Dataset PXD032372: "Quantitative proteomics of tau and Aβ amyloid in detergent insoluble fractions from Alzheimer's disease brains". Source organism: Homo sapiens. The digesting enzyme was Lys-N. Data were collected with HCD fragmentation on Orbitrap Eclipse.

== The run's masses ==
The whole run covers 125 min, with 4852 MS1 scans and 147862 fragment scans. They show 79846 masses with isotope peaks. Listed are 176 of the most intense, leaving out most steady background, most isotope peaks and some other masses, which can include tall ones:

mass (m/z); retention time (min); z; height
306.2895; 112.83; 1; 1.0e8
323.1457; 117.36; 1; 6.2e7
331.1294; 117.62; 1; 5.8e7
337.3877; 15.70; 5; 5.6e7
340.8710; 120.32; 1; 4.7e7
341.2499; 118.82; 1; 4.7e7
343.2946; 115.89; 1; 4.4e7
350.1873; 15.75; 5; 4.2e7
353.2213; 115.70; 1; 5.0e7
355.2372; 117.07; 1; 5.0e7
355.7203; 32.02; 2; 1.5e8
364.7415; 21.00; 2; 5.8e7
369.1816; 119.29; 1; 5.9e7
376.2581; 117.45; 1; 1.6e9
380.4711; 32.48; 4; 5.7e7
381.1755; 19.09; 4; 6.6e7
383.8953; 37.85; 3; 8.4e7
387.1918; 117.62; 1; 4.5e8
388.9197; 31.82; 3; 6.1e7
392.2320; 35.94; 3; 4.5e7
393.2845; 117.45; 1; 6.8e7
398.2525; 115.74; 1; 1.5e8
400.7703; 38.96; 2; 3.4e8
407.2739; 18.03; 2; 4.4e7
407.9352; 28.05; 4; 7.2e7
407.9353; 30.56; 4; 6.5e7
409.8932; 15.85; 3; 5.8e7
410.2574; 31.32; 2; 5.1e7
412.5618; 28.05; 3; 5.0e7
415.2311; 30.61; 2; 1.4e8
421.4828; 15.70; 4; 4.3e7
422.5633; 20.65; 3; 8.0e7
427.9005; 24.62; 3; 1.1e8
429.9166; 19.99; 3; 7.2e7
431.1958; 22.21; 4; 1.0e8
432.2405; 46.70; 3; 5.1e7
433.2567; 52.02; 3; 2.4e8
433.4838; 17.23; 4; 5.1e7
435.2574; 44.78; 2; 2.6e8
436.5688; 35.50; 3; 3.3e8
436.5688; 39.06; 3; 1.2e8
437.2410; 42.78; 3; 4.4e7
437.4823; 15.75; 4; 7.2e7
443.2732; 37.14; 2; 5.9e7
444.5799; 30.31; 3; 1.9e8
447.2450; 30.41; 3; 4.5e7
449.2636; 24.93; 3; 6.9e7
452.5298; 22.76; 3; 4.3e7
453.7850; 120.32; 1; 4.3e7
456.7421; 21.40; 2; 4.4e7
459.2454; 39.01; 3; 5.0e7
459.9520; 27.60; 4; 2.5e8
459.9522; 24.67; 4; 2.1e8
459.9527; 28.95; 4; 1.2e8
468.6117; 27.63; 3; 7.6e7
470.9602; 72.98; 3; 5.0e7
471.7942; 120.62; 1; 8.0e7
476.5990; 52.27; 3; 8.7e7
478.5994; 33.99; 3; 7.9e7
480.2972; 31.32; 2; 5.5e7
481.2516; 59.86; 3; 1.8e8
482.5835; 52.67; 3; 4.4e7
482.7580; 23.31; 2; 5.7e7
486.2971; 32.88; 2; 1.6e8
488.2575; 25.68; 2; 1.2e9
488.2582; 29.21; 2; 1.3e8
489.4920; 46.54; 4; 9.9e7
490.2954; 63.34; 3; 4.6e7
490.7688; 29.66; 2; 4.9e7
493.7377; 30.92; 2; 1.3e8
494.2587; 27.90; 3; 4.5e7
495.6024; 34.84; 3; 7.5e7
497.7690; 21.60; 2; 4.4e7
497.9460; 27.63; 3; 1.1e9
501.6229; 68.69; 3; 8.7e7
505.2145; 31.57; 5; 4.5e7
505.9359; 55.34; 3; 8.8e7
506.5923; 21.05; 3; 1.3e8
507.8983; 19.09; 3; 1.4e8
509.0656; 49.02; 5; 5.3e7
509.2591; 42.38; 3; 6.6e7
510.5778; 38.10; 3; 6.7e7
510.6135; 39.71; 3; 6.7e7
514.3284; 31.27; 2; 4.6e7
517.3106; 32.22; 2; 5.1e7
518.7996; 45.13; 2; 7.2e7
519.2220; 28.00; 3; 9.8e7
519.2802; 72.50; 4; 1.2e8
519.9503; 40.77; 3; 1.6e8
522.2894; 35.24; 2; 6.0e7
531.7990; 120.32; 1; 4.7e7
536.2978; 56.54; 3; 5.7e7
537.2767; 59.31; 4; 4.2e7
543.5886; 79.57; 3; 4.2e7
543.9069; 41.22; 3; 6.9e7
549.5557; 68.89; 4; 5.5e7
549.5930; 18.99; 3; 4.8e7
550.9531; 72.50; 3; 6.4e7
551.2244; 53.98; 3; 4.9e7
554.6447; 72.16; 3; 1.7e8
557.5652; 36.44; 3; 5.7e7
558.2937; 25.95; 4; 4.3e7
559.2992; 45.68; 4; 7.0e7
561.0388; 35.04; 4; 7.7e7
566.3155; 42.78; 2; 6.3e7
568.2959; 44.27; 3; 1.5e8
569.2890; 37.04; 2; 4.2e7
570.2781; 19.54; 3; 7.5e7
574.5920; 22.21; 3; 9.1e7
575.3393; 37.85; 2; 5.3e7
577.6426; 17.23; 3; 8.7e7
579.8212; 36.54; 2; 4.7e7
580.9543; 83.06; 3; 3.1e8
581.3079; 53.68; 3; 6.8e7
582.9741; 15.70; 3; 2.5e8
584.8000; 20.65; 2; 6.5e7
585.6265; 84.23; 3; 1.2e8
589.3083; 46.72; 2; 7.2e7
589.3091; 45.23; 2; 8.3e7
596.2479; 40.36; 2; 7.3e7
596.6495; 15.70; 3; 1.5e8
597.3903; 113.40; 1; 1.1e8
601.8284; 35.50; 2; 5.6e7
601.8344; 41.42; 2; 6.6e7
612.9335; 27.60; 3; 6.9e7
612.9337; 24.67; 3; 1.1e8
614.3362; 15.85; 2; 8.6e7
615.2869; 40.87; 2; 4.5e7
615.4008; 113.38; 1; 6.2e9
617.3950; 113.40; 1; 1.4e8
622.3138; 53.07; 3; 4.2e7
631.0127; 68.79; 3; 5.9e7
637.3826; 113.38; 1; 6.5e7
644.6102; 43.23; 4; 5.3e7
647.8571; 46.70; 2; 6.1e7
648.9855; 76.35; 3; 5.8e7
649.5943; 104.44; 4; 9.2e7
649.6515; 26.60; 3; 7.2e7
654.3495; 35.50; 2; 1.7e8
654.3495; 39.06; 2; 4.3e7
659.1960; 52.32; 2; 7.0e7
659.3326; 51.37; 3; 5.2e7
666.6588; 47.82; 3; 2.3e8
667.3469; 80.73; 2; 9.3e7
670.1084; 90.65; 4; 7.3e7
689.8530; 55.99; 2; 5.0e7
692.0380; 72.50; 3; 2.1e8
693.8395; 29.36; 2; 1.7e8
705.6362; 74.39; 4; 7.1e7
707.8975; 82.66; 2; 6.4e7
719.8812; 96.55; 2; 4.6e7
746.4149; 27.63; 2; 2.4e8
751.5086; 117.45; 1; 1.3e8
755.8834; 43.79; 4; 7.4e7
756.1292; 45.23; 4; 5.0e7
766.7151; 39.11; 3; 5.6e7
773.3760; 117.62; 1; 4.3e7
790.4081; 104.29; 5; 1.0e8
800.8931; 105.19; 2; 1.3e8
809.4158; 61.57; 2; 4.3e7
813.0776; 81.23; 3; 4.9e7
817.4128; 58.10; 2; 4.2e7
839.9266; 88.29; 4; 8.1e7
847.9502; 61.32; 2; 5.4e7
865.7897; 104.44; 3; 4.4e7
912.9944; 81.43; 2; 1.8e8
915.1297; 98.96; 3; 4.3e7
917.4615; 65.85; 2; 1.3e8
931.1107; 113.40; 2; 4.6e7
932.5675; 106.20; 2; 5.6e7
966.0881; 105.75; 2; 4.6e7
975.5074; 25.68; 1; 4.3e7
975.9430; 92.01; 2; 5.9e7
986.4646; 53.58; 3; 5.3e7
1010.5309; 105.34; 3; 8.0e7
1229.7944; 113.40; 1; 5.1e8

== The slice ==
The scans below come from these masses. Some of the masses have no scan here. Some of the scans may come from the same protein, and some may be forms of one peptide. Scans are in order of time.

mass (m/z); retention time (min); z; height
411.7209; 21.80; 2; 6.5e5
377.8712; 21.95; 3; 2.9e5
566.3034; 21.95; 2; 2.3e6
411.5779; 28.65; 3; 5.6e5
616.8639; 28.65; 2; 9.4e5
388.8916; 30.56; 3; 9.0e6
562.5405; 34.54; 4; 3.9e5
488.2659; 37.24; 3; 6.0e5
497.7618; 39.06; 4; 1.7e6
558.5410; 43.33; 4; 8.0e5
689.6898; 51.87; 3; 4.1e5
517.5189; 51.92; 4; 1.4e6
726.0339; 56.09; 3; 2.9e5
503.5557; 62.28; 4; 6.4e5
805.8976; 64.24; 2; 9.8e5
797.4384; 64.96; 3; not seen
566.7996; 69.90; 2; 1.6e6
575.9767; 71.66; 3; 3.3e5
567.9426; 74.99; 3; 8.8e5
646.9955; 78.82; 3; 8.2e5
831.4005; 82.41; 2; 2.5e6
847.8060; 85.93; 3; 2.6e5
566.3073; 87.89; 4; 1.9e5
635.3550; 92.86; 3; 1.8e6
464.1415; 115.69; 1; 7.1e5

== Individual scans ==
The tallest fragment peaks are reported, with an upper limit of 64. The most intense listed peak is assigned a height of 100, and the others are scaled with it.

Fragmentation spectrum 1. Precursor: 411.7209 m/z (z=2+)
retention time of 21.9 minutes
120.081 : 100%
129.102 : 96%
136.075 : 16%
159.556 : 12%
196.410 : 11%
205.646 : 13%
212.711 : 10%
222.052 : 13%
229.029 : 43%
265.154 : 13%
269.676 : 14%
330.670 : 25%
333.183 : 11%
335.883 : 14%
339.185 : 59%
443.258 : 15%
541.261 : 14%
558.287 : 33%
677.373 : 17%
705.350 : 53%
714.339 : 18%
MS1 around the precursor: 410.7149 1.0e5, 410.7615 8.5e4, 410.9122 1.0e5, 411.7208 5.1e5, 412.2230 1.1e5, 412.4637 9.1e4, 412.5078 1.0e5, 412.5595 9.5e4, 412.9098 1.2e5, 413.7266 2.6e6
Assigned peaks:
265.154	y2+
443.258	b4+
558.287	b5+
705.350	b6+
541.261	b5-NH3+
120.081	imm(F)
Sequences that fit:
1. KKGEDFV	moderate, 65%
2. KTVDNFV	very low, 25%
The fragments do not clearly separate these candidates.
Source protein: Malate dehydrogenase, mitochondrial (MDH2, P40926), if the peptide is right

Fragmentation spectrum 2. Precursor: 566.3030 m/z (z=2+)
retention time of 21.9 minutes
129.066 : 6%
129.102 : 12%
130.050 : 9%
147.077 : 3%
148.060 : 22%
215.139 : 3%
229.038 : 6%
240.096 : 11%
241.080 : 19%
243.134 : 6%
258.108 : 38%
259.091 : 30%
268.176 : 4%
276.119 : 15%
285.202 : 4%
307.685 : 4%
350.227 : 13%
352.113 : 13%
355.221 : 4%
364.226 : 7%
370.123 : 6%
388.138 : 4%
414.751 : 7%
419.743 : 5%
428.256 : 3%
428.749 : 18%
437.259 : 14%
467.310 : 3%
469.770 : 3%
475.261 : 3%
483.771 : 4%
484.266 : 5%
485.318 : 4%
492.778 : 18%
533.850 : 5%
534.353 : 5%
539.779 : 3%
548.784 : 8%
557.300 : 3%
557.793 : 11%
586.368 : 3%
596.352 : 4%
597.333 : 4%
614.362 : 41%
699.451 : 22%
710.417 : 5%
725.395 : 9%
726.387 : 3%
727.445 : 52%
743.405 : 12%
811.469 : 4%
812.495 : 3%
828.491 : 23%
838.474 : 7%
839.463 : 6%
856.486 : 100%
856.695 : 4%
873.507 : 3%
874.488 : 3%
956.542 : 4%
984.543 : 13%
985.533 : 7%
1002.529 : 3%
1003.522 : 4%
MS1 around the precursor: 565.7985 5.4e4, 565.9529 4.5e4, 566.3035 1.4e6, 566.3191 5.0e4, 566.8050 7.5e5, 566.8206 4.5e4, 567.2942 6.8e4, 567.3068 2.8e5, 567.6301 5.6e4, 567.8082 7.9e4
Assigned peaks:
148.060	y1+
276.119	y2+
285.202	b2+
485.318	b4+
614.362	b5+
307.685	b5++
727.445	b6+
364.226	b6++
856.486	b7+
428.749	b7++
984.543	b8+
492.778	b8++
130.050	y1-H2O+
258.108	y2-H2O+
259.091	y2-NH3+
388.138	y3-NH3+
268.176	b2-NH3+
467.310	b4-H2O+
596.352	b5-H2O+
597.333	b5-NH3+
710.417	b6-NH3+
355.221	b6-H2O++
838.474	b7-H2O+
839.463	b7-NH3+
419.743	b7-H2O++
483.771	b8-H2O++
484.266	b8-NH3++
586.368	a5+
699.451	a6+
828.491	a7+
557.300	p-H2O++
557.793	p-NH3++
215.139	int. EL-CO
243.134	int. EL
Sequences that fit:
1. KRVTELEQE	very high, 99%
Source protein: Unconventional myosin-Va (MYO5A, Q9Y4I1)

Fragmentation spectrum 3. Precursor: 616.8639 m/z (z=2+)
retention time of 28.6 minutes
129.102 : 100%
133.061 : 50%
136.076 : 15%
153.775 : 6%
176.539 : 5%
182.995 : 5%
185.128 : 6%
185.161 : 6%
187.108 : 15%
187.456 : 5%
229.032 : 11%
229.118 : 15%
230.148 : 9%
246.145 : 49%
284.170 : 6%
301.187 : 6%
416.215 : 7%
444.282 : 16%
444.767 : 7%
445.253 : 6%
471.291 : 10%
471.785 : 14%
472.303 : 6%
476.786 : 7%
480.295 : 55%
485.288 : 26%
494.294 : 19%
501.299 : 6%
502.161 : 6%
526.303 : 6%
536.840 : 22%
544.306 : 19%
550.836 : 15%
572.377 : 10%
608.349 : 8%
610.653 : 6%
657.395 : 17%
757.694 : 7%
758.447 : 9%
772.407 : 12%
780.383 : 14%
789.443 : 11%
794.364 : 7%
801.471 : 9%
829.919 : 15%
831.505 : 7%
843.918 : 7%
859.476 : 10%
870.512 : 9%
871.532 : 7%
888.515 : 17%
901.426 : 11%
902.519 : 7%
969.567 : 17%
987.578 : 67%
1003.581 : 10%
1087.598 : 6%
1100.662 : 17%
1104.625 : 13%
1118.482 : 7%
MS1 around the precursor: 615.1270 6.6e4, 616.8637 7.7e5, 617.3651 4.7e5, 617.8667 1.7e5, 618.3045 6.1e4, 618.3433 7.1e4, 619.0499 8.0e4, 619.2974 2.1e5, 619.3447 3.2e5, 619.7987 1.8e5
Assigned peaks:
133.061	y1+
246.145	y2+
789.443	y8+
902.519	y9+
1003.581	y10+
1104.625	y11+
230.148	b2+
444.282	b4+
572.377	b5+
801.471	b8+
888.515	b9+
444.767	b9++
987.578	b10+
494.294	b10++
1100.662	b11+
550.836	b11++
229.118	y2-NH3+
772.407	y8-NH3+
1087.598	y11-NH3+
544.306	y11-NH3++
870.512	b9-H2O+
969.567	b10-H2O+
485.288	b10-H2O++
608.349	p-NH3++
187.108	int. SV
Sequences that fit:
1. KTTIKTGASVLN	very high, 99%
Source protein: ATP-dependent RNA helicase DDX1 (DDX1, Q92499)

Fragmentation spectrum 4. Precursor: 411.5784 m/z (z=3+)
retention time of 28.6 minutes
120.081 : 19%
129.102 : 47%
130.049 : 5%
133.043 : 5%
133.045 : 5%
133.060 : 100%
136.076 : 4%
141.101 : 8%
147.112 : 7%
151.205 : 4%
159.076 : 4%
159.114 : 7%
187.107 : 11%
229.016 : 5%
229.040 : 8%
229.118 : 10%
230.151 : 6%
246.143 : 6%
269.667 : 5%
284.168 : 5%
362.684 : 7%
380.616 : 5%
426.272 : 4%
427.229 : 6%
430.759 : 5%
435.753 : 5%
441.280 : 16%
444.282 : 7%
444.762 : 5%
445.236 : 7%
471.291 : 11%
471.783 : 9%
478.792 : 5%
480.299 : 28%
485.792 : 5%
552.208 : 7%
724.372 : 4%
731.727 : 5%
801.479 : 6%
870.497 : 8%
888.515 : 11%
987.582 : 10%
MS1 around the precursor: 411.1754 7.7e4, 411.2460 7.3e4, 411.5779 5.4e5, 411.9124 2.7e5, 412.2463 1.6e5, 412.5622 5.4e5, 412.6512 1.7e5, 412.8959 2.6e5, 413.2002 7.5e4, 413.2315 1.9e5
The same neutral mass as scan 3, at another charge and at about the same time. Shared peaks include scan 3's b2+, b4+, b8+, b9+, b9++, b10+, y1+ and y2+.
Assigned peaks:
133.060	y1+
246.143	y2+
230.151	b2+
444.282	b4+
801.479	b8+
888.515	b9+
444.762	b9++
987.582	b10+
229.118	y2-NH3+
426.272	b4-H2O+
870.497	b9-H2O+
435.753	b9-H2O++
Sequences that fit:
1. KTTIKTGASVLN	very high, 99%
Source protein: ATP-dependent RNA helicase DDX1 (DDX1, Q92499)

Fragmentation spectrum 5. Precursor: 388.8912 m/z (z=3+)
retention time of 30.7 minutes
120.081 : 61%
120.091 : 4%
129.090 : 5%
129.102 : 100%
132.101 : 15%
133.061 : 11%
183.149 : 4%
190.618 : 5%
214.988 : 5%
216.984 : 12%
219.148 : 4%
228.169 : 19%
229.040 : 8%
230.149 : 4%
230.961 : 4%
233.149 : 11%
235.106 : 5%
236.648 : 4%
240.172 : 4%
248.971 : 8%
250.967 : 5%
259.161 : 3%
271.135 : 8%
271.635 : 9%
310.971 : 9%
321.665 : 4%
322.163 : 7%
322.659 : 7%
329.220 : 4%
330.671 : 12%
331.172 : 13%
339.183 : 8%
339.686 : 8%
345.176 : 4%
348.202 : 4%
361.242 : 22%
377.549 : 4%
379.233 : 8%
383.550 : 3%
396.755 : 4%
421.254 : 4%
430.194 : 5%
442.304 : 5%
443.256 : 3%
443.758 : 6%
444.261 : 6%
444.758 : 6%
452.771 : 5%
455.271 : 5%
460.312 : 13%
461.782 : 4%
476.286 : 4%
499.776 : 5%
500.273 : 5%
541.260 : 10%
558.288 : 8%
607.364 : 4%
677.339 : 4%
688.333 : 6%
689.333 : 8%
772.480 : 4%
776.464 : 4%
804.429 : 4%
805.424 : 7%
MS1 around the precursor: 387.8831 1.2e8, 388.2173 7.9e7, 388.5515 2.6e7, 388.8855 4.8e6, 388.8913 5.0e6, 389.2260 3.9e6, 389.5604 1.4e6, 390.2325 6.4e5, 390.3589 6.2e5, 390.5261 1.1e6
Assigned peaks:
132.101	y1+
233.149	y2+
361.242	y3+
460.312	y4+
129.102	b2++
443.256	b4+
558.288	b5+
804.429	b7+
442.304	y4-H2O+
240.172	b2-NH3+
541.260	b5-NH3+
271.135	b5-NH3++
688.333	b6-NH3+
228.169	int. VK
230.149	int. KT
329.220	int. VKT
430.194	int. KGED
476.286	int. FVKT
120.081	imm(F)
Sequences that fit:
1. KKGEDFVKTL	very high, 99%
Source protein: Malate dehydrogenase, mitochondrial (MDH2, P40926)

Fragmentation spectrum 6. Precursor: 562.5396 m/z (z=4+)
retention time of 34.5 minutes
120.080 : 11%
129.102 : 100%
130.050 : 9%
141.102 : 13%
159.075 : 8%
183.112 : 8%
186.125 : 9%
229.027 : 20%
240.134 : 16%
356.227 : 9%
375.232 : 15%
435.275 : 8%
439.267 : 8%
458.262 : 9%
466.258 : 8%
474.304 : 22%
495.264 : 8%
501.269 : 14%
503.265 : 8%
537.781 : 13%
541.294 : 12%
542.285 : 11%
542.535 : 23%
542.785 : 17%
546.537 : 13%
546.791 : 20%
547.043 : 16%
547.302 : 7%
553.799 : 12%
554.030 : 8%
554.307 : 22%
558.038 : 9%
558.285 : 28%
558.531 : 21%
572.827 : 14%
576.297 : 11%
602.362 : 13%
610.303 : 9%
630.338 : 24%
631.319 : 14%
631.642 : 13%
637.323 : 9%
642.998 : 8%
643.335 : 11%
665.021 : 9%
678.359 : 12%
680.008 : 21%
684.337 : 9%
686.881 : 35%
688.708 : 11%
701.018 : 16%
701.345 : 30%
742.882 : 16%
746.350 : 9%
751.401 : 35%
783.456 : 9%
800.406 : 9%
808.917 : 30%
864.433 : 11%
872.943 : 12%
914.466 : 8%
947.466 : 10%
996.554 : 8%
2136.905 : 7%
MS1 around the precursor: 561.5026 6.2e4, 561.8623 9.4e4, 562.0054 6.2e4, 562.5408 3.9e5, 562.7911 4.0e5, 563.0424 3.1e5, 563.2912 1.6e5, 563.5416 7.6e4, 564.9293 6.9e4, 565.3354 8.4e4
Assigned peaks:
375.232	y3+
474.304	y4+
602.362	y5+
572.827	y9++
630.338	y10++
686.881	y11++
458.262	y11+++
751.401	y12++
501.269	y12+++
808.917	y13++
872.943	y14++
356.227	b3+
503.265	b4+
631.319	b5+
746.350	b6+
678.359	y11-NH3++
742.882	y12-NH3++
800.406	y13-NH3++
864.433	y14-NH3++
240.134	b2-NH3+
120.080	b2-H2O++
439.267	b4-CH4SO+
546.537	p-CH4SO++++
558.038	p-H2O++++
558.285	p-NH3++++
546.791	p-CH4SO++++ iso1
547.043	p-CH4SO++++ iso2
558.531	p-NH3++++ iso1
Sequences that fit:
1. KQVM(ox)QDELDRKEEQVLRS	very high, 99%
Source protein: Unconventional myosin-Va (MYO5A, Q9Y4I1)

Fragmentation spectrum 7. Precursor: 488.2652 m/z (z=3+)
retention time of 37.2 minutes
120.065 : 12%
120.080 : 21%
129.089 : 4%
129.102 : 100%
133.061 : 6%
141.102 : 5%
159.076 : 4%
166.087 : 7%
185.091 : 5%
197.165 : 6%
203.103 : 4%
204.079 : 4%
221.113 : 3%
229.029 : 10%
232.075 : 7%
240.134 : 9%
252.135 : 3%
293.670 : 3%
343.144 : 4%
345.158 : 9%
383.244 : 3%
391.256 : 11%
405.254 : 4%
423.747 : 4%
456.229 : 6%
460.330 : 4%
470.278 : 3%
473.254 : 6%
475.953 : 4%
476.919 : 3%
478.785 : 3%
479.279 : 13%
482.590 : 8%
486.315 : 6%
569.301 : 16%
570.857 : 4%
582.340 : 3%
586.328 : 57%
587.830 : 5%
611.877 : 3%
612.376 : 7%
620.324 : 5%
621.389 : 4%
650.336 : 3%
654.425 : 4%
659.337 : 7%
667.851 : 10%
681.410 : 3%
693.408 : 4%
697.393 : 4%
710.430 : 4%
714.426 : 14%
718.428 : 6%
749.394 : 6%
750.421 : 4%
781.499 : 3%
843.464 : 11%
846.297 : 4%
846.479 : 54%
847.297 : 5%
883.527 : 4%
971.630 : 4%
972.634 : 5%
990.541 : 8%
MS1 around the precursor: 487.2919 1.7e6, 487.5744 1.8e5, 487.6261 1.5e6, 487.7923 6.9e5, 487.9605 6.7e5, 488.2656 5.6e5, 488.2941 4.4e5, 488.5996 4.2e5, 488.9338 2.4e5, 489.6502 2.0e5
Assigned peaks:
133.061	y1+
586.328	y5+
293.670	y5++
714.426	y6+
843.464	y7+
990.541	y8+
587.830	y10++
667.851	y11++
473.254	b4+
620.324	b5+
569.301	y5-NH3+
697.393	y6-NH3+
659.337	y11-NH3++
343.144	b3-NH3+
456.229	b4-NH3+
482.590	p-NH3+++
345.158	int. C(cam)AL
120.080	imm(F)
Sequences that fit:
1. KC(cam)ALFEKPRLSN	very high, 99%
Source protein: Unconventional myosin-Va (MYO5A, Q9Y4I1)

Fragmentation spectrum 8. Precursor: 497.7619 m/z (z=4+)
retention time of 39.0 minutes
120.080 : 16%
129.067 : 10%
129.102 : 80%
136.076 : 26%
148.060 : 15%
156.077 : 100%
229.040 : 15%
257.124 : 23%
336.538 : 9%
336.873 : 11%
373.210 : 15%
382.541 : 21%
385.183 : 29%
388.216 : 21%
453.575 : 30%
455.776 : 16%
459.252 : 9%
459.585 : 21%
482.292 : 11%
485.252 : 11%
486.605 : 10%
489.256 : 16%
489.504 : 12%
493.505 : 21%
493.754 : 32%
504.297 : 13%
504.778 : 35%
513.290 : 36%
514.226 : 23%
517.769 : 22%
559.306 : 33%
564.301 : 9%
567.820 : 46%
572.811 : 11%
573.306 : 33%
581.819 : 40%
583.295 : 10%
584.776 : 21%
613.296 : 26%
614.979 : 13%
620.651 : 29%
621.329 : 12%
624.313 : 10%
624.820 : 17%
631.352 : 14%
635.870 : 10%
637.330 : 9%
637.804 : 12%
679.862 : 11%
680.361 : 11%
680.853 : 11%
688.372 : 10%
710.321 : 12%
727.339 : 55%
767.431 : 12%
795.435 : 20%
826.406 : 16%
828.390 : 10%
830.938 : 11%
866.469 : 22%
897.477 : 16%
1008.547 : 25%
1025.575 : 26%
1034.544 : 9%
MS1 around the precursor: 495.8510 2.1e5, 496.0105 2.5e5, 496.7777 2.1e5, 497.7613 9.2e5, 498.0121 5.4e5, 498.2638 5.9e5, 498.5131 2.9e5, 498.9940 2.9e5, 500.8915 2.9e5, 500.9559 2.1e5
Assigned peaks:
156.077	y1+
257.124	y2+
129.067	y2++
385.183	y4+
514.226	y5+
613.296	y6+
727.339	y7+
826.406	y8+
620.651	y17+++
1025.575	b9+
513.290	b9++
581.819	b10++
388.216	b10+++
631.352	b11++
688.372	b12++
459.252	b12+++
830.938	b15++
866.469	b16++
795.435	b7-NH3+
1008.547	b9-NH3+
504.778	b9-NH3++
572.811	b10-H2O++
573.306	b10-NH3++
679.862	b12-NH3++
493.505	p-NH3++++
493.754	p-NH3++++ iso1
680.361	b12-NH3++ iso1
Sequences that fit:
1. KGDRILEVNHVNVEGATH	very high, 99%
Source protein: Sorting nexin-27 (SNX27, Q96L92)

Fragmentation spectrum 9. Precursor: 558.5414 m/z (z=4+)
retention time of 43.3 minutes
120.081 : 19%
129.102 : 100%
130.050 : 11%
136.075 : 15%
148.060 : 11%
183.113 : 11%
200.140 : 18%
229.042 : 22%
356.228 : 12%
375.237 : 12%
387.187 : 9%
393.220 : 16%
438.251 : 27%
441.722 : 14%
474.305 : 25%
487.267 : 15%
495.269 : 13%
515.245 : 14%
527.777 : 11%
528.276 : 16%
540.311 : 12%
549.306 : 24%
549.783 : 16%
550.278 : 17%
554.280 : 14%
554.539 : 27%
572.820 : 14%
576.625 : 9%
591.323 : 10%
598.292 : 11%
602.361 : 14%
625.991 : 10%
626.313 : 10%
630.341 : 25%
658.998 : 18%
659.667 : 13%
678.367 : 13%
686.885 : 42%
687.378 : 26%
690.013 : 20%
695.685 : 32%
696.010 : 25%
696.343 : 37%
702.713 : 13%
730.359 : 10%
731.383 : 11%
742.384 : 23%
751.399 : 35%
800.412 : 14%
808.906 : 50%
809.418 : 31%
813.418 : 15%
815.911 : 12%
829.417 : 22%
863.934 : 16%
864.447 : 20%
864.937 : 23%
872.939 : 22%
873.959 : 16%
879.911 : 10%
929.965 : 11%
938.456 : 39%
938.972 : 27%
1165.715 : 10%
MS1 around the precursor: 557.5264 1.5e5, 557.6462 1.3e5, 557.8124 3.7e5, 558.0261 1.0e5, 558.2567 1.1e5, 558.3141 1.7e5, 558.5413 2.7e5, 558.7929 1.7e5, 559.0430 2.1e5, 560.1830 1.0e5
Relative to scan 6, the neutral mass is about 15.99 Da lighter. Shared peaks include scan 6's y4+, y5+, y9++, y10++, y11++, y12++, y13++ and y14++. Moved by the same mass: scan 6's b4+ to 487.267, b6+ to 730.359.
Assigned peaks:
375.237	y3+
474.305	y4+
602.361	y5+
572.820	y9++
630.341	y10++
686.885	y11++
751.399	y12++
808.906	y13++
872.939	y14++
938.456	y15++
625.991	y15+++
658.998	y16+++
356.228	b3+
487.267	b4+
730.359	b6+
678.367	y11-NH3++
742.384	y12-H2O++
800.412	y13-NH3++
863.934	y14-H2O++
864.447	y14-NH3++
929.965	y15-NH3++
120.081	b2-H2O++
598.292	b5-NH3+
554.280	p-NH3++++
387.187	int. KEE
515.245	int. KEEQ
Sequences that fit:
1. KQVMQDELDRKEEQVLRS	very high, 99%
Source protein: Unconventional myosin-Va (MYO5A, Q9Y4I1)

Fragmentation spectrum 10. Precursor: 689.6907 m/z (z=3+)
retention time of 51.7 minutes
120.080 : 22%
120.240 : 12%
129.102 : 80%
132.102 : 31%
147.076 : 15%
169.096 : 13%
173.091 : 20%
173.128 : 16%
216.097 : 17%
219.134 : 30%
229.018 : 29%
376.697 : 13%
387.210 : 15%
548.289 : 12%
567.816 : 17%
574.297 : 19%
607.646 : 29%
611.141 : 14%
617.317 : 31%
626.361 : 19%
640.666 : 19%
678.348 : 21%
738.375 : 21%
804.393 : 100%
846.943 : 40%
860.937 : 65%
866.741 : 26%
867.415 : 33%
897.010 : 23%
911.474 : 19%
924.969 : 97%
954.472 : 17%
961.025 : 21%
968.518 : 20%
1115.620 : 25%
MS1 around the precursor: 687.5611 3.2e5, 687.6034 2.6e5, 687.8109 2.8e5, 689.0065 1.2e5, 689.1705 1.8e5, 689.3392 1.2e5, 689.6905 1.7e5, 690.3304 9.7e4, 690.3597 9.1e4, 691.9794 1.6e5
Assigned peaks:
132.102	y1+
219.134	y2+
1115.620	y10+
376.697	b6++
804.393	b14++
860.937	b15++
924.969	b16++
Sequences that fit:
1. KRSHENEAEALRGEIQSL	high, 90%
Source protein: Unconventional myosin-Va (MYO5A, Q9Y4I1)

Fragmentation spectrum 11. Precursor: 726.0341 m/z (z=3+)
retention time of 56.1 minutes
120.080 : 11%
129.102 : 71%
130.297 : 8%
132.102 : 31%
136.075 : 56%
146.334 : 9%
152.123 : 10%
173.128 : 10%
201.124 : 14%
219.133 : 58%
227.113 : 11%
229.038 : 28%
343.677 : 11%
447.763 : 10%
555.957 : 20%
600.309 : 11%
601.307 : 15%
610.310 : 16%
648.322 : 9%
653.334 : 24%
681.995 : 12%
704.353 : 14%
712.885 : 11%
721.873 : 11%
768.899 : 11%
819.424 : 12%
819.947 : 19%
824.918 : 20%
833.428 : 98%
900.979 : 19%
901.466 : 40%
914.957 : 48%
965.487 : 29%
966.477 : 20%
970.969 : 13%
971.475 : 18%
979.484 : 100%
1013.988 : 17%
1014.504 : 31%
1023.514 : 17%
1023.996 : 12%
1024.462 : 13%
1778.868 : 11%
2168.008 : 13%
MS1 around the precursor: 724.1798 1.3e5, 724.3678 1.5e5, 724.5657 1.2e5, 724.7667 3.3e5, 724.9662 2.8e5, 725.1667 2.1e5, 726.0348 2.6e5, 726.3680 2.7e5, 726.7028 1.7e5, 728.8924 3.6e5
Assigned peaks:
132.102	y1+
219.133	y2+
704.353	y12++
768.899	b13++
833.428	b14++
914.957	b15++
979.484	b16++
201.124	y2-H2O+
824.918	b14-NH3++
970.969	b16-NH3++
1013.988	b17-H2O++
136.075	imm(Y)
971.475	b16-NH3++ iso1
Sequences that fit:
1. KEEERPQIRGAELEYESL	high, 90%
Source protein: Unconventional myosin-Va (MYO5A, Q9Y4I1)

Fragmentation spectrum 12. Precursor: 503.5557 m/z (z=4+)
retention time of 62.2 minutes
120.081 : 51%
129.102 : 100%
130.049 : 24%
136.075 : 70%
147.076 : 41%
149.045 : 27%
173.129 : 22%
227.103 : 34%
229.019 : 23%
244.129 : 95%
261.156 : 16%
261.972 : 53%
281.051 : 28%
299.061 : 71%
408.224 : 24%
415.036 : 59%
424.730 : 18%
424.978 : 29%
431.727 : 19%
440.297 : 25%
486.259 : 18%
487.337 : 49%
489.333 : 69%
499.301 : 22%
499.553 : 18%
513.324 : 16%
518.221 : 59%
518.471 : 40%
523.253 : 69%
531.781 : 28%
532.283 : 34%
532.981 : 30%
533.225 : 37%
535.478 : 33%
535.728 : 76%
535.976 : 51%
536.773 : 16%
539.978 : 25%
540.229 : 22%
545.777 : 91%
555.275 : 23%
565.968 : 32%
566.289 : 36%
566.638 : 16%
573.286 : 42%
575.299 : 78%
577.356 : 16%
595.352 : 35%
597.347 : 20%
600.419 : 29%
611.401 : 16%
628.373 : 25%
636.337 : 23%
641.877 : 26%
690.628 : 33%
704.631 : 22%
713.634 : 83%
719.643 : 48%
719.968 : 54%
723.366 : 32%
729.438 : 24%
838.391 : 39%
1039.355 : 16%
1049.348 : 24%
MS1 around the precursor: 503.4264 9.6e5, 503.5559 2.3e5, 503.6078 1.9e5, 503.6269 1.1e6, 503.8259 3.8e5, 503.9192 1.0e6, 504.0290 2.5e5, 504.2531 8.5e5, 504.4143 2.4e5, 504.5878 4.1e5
Assigned peaks:
487.337	y4+
600.419	y5+
595.352	y16+++
628.373	y17+++
513.324	b10++
577.356	b11++
641.877	b12++
499.301	p-NH3++++
499.553	p-NH3++++ iso1
Sequences that fit:
1. KVATGRVLSLQEEIAKLR	high, 90%
Source protein: Unconventional myosin-Va (MYO5A, Q9Y4I1)
Likely interfering peptide: KDEISVDSLDFNK [z=3] - b2+ 244.129, y2+ 261.156, y3+ 408.224, b4+ 486.259, y4+ 523.253, b5+ 573.286, y5+ 636.337, y6+ 723.366, y7+ 838.391

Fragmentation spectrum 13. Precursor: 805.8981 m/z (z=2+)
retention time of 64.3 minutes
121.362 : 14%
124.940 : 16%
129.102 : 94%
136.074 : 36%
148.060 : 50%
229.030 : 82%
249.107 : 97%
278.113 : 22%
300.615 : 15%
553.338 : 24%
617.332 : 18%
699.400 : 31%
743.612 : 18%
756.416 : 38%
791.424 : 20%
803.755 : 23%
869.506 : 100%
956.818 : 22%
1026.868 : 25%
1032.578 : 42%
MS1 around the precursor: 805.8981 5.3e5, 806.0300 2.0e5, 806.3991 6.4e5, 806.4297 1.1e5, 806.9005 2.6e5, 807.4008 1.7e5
Assigned peaks:
148.060	y1+
249.107	y2+
699.400	b6+
756.416	b7+
869.506	b8+
1032.578	b9+
617.332	b11++
553.338	b5-NH3+
278.113	int. YN
136.074	imm(Y)
Sequences that fit:
1. KLTNLEGIYNSETE	very high, 99%
Source protein: Unconventional myosin-Va (MYO5A, Q9Y4I1)

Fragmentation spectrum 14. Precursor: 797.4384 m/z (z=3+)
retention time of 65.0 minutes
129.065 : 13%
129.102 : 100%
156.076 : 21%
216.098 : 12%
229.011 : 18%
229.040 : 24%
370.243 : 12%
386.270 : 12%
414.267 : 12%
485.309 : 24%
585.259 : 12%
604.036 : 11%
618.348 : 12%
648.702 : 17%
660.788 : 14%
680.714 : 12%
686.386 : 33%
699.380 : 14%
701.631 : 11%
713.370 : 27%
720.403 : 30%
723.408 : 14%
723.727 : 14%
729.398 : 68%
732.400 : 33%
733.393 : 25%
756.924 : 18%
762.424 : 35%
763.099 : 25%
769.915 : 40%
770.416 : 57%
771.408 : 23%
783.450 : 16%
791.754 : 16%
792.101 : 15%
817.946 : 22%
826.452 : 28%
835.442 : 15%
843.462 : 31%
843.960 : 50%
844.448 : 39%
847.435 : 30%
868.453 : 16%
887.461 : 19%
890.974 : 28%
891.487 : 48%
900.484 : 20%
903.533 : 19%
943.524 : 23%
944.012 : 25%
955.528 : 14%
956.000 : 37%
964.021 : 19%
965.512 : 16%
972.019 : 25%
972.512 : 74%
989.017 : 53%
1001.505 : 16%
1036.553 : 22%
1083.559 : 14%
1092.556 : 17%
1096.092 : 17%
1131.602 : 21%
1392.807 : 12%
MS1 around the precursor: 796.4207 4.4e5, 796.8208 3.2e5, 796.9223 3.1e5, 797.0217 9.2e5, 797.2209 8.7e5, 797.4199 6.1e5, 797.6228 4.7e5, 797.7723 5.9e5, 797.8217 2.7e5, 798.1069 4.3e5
Assigned peaks:
585.259	y5+
868.453	y8+
989.017	y18++
1096.092	y20++
1131.602	y21++
414.267	b4+
903.533	b17++
1036.553	y19-H2O++
791.754	p-NH3+++
Sequences that fit:
1. KATLPDADKERLAILGIHNEVS	low, 60%
2. something unlisted	low, 40%
Source protein: Alpha-actinin-1 (ACTN1, P12814), if the peptide is right

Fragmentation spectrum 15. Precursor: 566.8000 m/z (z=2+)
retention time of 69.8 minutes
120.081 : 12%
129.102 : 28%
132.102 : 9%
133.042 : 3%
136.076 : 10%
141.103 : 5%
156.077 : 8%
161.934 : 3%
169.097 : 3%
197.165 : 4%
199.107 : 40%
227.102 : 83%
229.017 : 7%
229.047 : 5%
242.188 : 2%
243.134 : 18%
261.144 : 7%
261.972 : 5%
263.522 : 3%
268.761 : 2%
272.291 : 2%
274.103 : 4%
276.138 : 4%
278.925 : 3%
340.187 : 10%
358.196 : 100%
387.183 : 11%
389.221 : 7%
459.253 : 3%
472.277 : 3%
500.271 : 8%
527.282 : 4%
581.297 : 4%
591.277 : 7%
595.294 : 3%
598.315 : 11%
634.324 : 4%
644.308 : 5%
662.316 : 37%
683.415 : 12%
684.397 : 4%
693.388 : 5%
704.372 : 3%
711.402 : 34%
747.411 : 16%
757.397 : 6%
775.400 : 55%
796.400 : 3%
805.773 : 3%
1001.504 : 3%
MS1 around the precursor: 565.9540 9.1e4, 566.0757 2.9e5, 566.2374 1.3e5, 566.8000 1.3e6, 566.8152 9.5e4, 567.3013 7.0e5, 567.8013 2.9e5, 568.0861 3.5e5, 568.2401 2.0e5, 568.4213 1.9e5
Assigned peaks:
132.102	y1+
261.144	y2+
358.196	y3+
276.138	b2+
389.221	b3+
591.277	b5+
662.316	b6+
775.400	b7+
1001.504	b9+
243.134	y2-H2O+
340.187	y3-H2O+
527.282	b5-CH4SO+
598.315	b6-CH4SO+
644.308	b6-H2O+
711.402	b7-CH4SO+
757.397	b7-H2O+
634.324	a6+
747.411	a7+
199.107	int. PE-CO
227.102	int. PE
274.103	int. SDA
Sequences that fit:
1. KM(ox)ISDAIPEL	very high, 99%
Source protein: Malate dehydrogenase, mitochondrial (MDH2, P40926)

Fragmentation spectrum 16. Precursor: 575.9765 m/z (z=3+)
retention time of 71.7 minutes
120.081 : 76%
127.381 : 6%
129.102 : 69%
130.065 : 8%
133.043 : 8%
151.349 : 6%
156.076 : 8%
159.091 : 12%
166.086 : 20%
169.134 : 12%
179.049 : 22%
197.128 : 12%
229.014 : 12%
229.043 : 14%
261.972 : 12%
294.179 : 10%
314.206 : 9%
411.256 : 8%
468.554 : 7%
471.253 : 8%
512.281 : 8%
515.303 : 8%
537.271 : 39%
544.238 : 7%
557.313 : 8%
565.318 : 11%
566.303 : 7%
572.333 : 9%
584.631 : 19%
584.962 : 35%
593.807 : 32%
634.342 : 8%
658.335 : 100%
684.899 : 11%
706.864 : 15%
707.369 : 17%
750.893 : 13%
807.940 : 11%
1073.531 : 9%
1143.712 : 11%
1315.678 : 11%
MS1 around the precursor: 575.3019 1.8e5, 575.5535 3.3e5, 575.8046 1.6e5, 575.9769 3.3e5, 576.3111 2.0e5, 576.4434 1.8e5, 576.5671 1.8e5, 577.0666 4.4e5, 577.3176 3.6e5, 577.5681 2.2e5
Assigned peaks:
314.206	y3+
411.256	y4+
1073.531	b9+
537.271	b9++
593.807	b10++
1315.678	b11+
658.335	b11++
706.864	b12++
471.253	b8-NH3++
294.179	int. PPV
159.091	imm(W)
707.369	b12++ iso1
Sequences that fit:
1. KRWIGSETDLEPPVV	high, 90%
Source protein: Protein phosphatase 1 regulatory subunit 12A (PPP1R12A, O14974)

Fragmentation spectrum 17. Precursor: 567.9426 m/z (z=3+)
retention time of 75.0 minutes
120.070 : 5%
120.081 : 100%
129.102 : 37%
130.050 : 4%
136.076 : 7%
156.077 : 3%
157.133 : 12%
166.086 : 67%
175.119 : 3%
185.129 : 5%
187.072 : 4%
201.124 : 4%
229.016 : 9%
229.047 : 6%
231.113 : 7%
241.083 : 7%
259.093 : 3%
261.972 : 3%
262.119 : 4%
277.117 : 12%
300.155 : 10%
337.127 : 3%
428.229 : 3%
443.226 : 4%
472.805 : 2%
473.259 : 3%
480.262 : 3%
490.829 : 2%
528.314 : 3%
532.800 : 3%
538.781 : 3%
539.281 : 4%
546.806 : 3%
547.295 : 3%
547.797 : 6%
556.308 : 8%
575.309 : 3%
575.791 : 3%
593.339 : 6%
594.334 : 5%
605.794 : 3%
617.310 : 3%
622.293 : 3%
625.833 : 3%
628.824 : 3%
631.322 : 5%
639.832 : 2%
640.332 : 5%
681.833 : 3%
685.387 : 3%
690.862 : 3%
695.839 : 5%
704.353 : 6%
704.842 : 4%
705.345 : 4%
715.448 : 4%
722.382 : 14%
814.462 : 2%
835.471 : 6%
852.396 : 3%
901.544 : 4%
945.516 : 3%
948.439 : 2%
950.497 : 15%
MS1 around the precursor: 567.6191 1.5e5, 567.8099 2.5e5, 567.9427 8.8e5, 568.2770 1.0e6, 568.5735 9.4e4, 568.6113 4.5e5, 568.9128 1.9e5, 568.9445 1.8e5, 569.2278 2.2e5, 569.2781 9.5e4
Assigned peaks:
166.086	y1+
443.226	b4+
556.308	b5+
945.516	b8+
473.259	b8++
546.806	b9++
575.309	b10++
639.832	b11++
704.353	b12++
277.117	y2-H2O+
539.281	b5-NH3+
814.462	b7-NH3+
631.322	b11-NH3++
695.839	b12-NH3++
528.314	a5+
187.072	int. GE
241.083	int. EE-H2O
259.093	int. EE
262.119	int. FN
120.081	imm(F)
Sequences that fit:
1. KNAELKFNFGEEEF	very high, 99%
Source protein: ATP-dependent RNA helicase DDX1 (DDX1, Q92499)

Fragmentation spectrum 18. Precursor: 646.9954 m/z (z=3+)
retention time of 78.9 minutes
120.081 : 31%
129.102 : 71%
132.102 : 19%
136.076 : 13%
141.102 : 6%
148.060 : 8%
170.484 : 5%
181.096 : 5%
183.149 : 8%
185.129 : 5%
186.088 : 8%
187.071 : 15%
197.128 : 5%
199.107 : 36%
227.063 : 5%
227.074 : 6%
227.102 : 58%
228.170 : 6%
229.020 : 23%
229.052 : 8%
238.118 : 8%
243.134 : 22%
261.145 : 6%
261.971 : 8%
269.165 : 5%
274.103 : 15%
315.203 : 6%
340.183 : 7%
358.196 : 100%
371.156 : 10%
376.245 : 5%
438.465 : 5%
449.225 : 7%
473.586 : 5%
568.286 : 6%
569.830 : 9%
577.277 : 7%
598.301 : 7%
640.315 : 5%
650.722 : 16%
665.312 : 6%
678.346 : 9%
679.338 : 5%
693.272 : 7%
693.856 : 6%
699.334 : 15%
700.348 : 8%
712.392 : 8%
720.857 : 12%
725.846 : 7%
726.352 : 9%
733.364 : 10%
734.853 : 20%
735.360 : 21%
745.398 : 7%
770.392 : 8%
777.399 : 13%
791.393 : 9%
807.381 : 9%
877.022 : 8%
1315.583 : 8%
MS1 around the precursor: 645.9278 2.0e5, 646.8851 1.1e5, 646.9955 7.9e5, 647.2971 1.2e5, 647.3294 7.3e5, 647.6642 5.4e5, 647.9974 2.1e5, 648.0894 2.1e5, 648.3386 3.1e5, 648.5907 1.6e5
Against scan 15, the neutral mass is about 806.38 Da heavier. Recurring here: scan 15's y1+, y2+ and y3+.
Assigned peaks:
132.102	y1+
261.145	y2+
358.196	y3+
228.170	b2+
315.203	b3+
678.346	b6+
807.381	b7+
598.301	b10++
699.334	b12++
734.853	b13++
791.393	b14++
243.134	y2-H2O+
340.183	y3-H2O+
725.846	b13-H2O++
274.103	int. SDA
120.081	imm(F)
726.352	b13-H2O++ iso1
735.360	b13++ iso1
Sequences that fit:
1. KVSSFEEKM(ox)ISDAIPEL	very high, 99%
Source protein: Malate dehydrogenase, mitochondrial (MDH2, P40926)

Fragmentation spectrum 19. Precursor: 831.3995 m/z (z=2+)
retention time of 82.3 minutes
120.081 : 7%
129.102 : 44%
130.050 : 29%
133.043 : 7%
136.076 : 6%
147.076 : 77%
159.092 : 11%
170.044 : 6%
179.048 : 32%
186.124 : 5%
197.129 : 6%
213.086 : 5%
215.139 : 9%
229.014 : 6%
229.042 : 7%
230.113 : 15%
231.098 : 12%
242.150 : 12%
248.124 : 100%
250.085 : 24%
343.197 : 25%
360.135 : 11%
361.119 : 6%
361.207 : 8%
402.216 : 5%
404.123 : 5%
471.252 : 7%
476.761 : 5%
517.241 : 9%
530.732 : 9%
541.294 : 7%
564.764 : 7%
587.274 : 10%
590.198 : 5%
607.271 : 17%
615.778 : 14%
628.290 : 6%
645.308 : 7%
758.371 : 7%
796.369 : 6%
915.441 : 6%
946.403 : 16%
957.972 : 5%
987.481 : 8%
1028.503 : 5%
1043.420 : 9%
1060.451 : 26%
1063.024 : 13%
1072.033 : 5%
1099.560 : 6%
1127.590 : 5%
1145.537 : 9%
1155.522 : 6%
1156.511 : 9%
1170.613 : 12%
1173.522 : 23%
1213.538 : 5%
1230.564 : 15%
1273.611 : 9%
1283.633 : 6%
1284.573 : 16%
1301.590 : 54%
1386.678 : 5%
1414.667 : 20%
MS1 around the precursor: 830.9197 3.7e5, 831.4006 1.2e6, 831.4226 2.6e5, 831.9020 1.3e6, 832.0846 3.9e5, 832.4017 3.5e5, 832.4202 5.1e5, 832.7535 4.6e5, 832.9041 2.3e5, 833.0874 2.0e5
Assigned peaks:
147.076	y1+
248.124	y2+
361.207	y3+
1145.537	y10+
402.216	b3+
517.241	b4+
645.308	b5+
946.403	b7+
1060.451	b8+
530.732	b8++
1173.522	b9+
587.274	b9++
1230.564	b10+
615.778	b10++
1301.590	b11+
1414.667	b12+
758.371	b13++
130.050	y1-NH3+
230.113	y2-H2O+
231.098	y2-NH3+
343.197	y3-H2O+
471.252	y5-H2O+
1043.420	b8-NH3+
1155.522	b9-H2O+
1156.511	b9-NH3+
1213.538	b10-NH3+
607.271	b10-NH3++
1284.573	b11-NH3+
1386.678	a12+
197.129	int. LT-H2O
215.139	int. LT
242.150	int. LGA
404.123	int. C(cam)DQ
590.198	int. C(cam)DQW
133.043	imm(C(cam))
159.092	imm(W)
Sequences that fit:
1. KIC(cam)DQWDNLGALTQ	very high, 99%
Source protein: Alpha-actinin-1 (ACTN1, P12814)

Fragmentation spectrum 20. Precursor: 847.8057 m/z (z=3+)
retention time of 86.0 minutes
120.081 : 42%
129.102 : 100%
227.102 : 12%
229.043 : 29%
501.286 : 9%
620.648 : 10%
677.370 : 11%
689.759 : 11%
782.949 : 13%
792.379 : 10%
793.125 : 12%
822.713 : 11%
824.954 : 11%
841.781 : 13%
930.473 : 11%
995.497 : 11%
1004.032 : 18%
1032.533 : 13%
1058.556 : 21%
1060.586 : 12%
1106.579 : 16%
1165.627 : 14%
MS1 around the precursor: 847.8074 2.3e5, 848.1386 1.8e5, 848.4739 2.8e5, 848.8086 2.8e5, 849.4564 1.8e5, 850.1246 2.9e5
Assigned peaks:
1058.556	y18++
782.949	b14++
1004.032	b18++
1060.586	b19++
1106.579	y19-NH3++
824.954	b15-NH3++
120.081	imm(F)
Sequences that fit:
1. KALIVEPSRELAEQTLNNIKQF	low, 60%
2. something unlisted	low, 40%
Source protein: ATP-dependent RNA helicase DDX1 (DDX1, Q92499), if the peptide is right

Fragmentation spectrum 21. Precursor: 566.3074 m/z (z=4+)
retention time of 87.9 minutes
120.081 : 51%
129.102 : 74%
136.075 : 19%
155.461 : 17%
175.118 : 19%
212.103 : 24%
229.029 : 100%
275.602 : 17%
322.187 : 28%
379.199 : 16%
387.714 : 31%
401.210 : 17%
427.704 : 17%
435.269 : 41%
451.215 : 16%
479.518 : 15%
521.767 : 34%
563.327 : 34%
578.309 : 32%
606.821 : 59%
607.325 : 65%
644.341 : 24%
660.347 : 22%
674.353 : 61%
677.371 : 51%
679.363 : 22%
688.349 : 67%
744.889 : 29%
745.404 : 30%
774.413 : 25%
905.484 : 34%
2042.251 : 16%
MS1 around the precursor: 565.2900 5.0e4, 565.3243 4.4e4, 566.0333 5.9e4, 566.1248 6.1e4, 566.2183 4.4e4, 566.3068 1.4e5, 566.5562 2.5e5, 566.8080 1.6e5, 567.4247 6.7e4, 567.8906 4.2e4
Assigned peaks:
175.118	y1+
322.187	y2+
435.269	y3+
563.327	y4+
677.371	y5+
774.413	y6+
387.714	y6++
679.363	y11++
521.767	b9++
578.309	b10++
606.821	b11++
688.349	b12++
744.889	b13++
660.347	y5-NH3+
379.199	y6-NH3++
212.103	int. PN
120.081	imm(F)
136.075	imm(Y)
607.325	b11++ iso1
Sequences that fit:
1. KEAQTSFLHLGYLPNQLFR	very high, 99%
Source protein: ATP-dependent RNA helicase DDX1 (DDX1, Q92499)

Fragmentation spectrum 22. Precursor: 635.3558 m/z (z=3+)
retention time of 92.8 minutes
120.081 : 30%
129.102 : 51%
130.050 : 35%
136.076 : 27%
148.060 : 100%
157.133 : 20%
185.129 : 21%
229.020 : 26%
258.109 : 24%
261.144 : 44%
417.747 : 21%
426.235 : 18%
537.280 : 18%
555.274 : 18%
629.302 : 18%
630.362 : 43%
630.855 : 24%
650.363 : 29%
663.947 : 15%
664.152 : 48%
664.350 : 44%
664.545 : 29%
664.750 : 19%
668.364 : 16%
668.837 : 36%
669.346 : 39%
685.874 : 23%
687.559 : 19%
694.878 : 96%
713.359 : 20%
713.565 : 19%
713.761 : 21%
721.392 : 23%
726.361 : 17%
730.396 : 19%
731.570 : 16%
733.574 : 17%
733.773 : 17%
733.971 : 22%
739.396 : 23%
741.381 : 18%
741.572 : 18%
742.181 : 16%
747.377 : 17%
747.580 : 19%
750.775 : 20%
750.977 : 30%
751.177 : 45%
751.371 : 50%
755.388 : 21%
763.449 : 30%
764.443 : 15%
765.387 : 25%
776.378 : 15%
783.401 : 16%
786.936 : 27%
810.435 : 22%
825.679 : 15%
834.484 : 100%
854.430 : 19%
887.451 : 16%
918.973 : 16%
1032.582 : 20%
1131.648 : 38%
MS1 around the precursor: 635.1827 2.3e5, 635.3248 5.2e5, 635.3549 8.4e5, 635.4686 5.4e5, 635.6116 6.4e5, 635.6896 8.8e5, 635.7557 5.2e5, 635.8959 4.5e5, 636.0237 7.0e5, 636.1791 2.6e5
Assigned peaks:
148.060	y1+
261.144	y2+
537.280	b5+
650.363	b6+
763.449	b7+
834.484	b8+
417.747	b8++
1032.582	b10+
1131.648	b11+
630.362	b12++
694.878	b13++
786.936	b15++
130.050	y1-H2O+
755.388	y7-H2O+
685.874	b13-H2O++
426.235	int. PTVQ
555.274	int. PTVQE
668.364	int. PTVQEL
Sequences that fit:
1. KGHVDILAPTVQELAALE	very high, 99%
Source protein: ATP-dependent RNA helicase DDX1 (DDX1, Q92499)

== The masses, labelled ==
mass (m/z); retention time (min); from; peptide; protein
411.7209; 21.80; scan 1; KKGEDFV (uncertain); MDH2, if the peptide is right
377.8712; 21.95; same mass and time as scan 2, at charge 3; KRVTELEQE; MYO5A
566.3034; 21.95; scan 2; KRVTELEQE; MYO5A
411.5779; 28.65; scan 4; KTTIKTGASVLN; DDX1
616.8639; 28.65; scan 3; KTTIKTGASVLN; DDX1
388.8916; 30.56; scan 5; KKGEDFVKTL; MDH2
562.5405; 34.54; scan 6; KQVM(ox)QDELDRKEEQVLRS; MYO5A
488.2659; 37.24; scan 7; KC(cam)ALFEKPRLSN; MYO5A
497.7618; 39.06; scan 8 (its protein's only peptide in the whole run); KGDRILEVNHVNVEGATH; SNX27 (rests on one peptide)
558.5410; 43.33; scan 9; KQVMQDELDRKEEQVLRS; MYO5A
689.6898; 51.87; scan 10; KRSHENEAEALRGEIQSL; MYO5A
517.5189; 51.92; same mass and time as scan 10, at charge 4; KRSHENEAEALRGEIQSL; MYO5A
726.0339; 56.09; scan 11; KEEERPQIRGAELEYESL; MYO5A
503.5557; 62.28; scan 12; KVATGRVLSLQEEIAKLR; MYO5A
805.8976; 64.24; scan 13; KLTNLEGIYNSETE; MYO5A
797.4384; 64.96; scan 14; KATLPDADKERLAILGIHNEVS (uncertain); ACTN1, if the peptide is right
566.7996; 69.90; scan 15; KM(ox)ISDAIPEL; MDH2
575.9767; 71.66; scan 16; KRWIGSETDLEPPVV; PPP1R12A
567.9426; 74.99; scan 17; KNAELKFNFGEEEF; DDX1
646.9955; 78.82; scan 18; KVSSFEEKM(ox)ISDAIPEL; MDH2
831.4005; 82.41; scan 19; KIC(cam)DQWDNLGALTQ; ACTN1
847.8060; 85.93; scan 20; KALIVEPSRELAEQTLNNIKQF (uncertain); DDX1, if the peptide is right
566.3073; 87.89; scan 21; KEAQTSFLHLGYLPNQLFR; DDX1
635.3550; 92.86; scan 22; KGHVDILAPTVQELAALE; DDX1
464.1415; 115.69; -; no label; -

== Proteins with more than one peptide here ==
- Scans 2, 6, 7, 9, 10, 11, 12 and 13: 7 peptides of Unconventional myosin-Va (MYO5A, Q9Y4I1). These scans cover residues 534-545, 949-962, 979-996, 1160-1186, 1189-1206 and 1357-1374 of its 1855 residues.
- Scans 3, 4, 17, 21 and 22: 4 peptides of ATP-dependent RNA helicase DDX1 (DDX1, Q92499). These scans cover residues 78-89, 234-247 and 702-738 of its 740 residues. Scan 20 may belong here too.
- Scans 5, 15 and 18: 3 peptides of Malate dehydrogenase, mitochondrial (MDH2, P40926). These scans cover residues 307-323 and 328-337 of its 338 residues. Scan 1 may belong here too.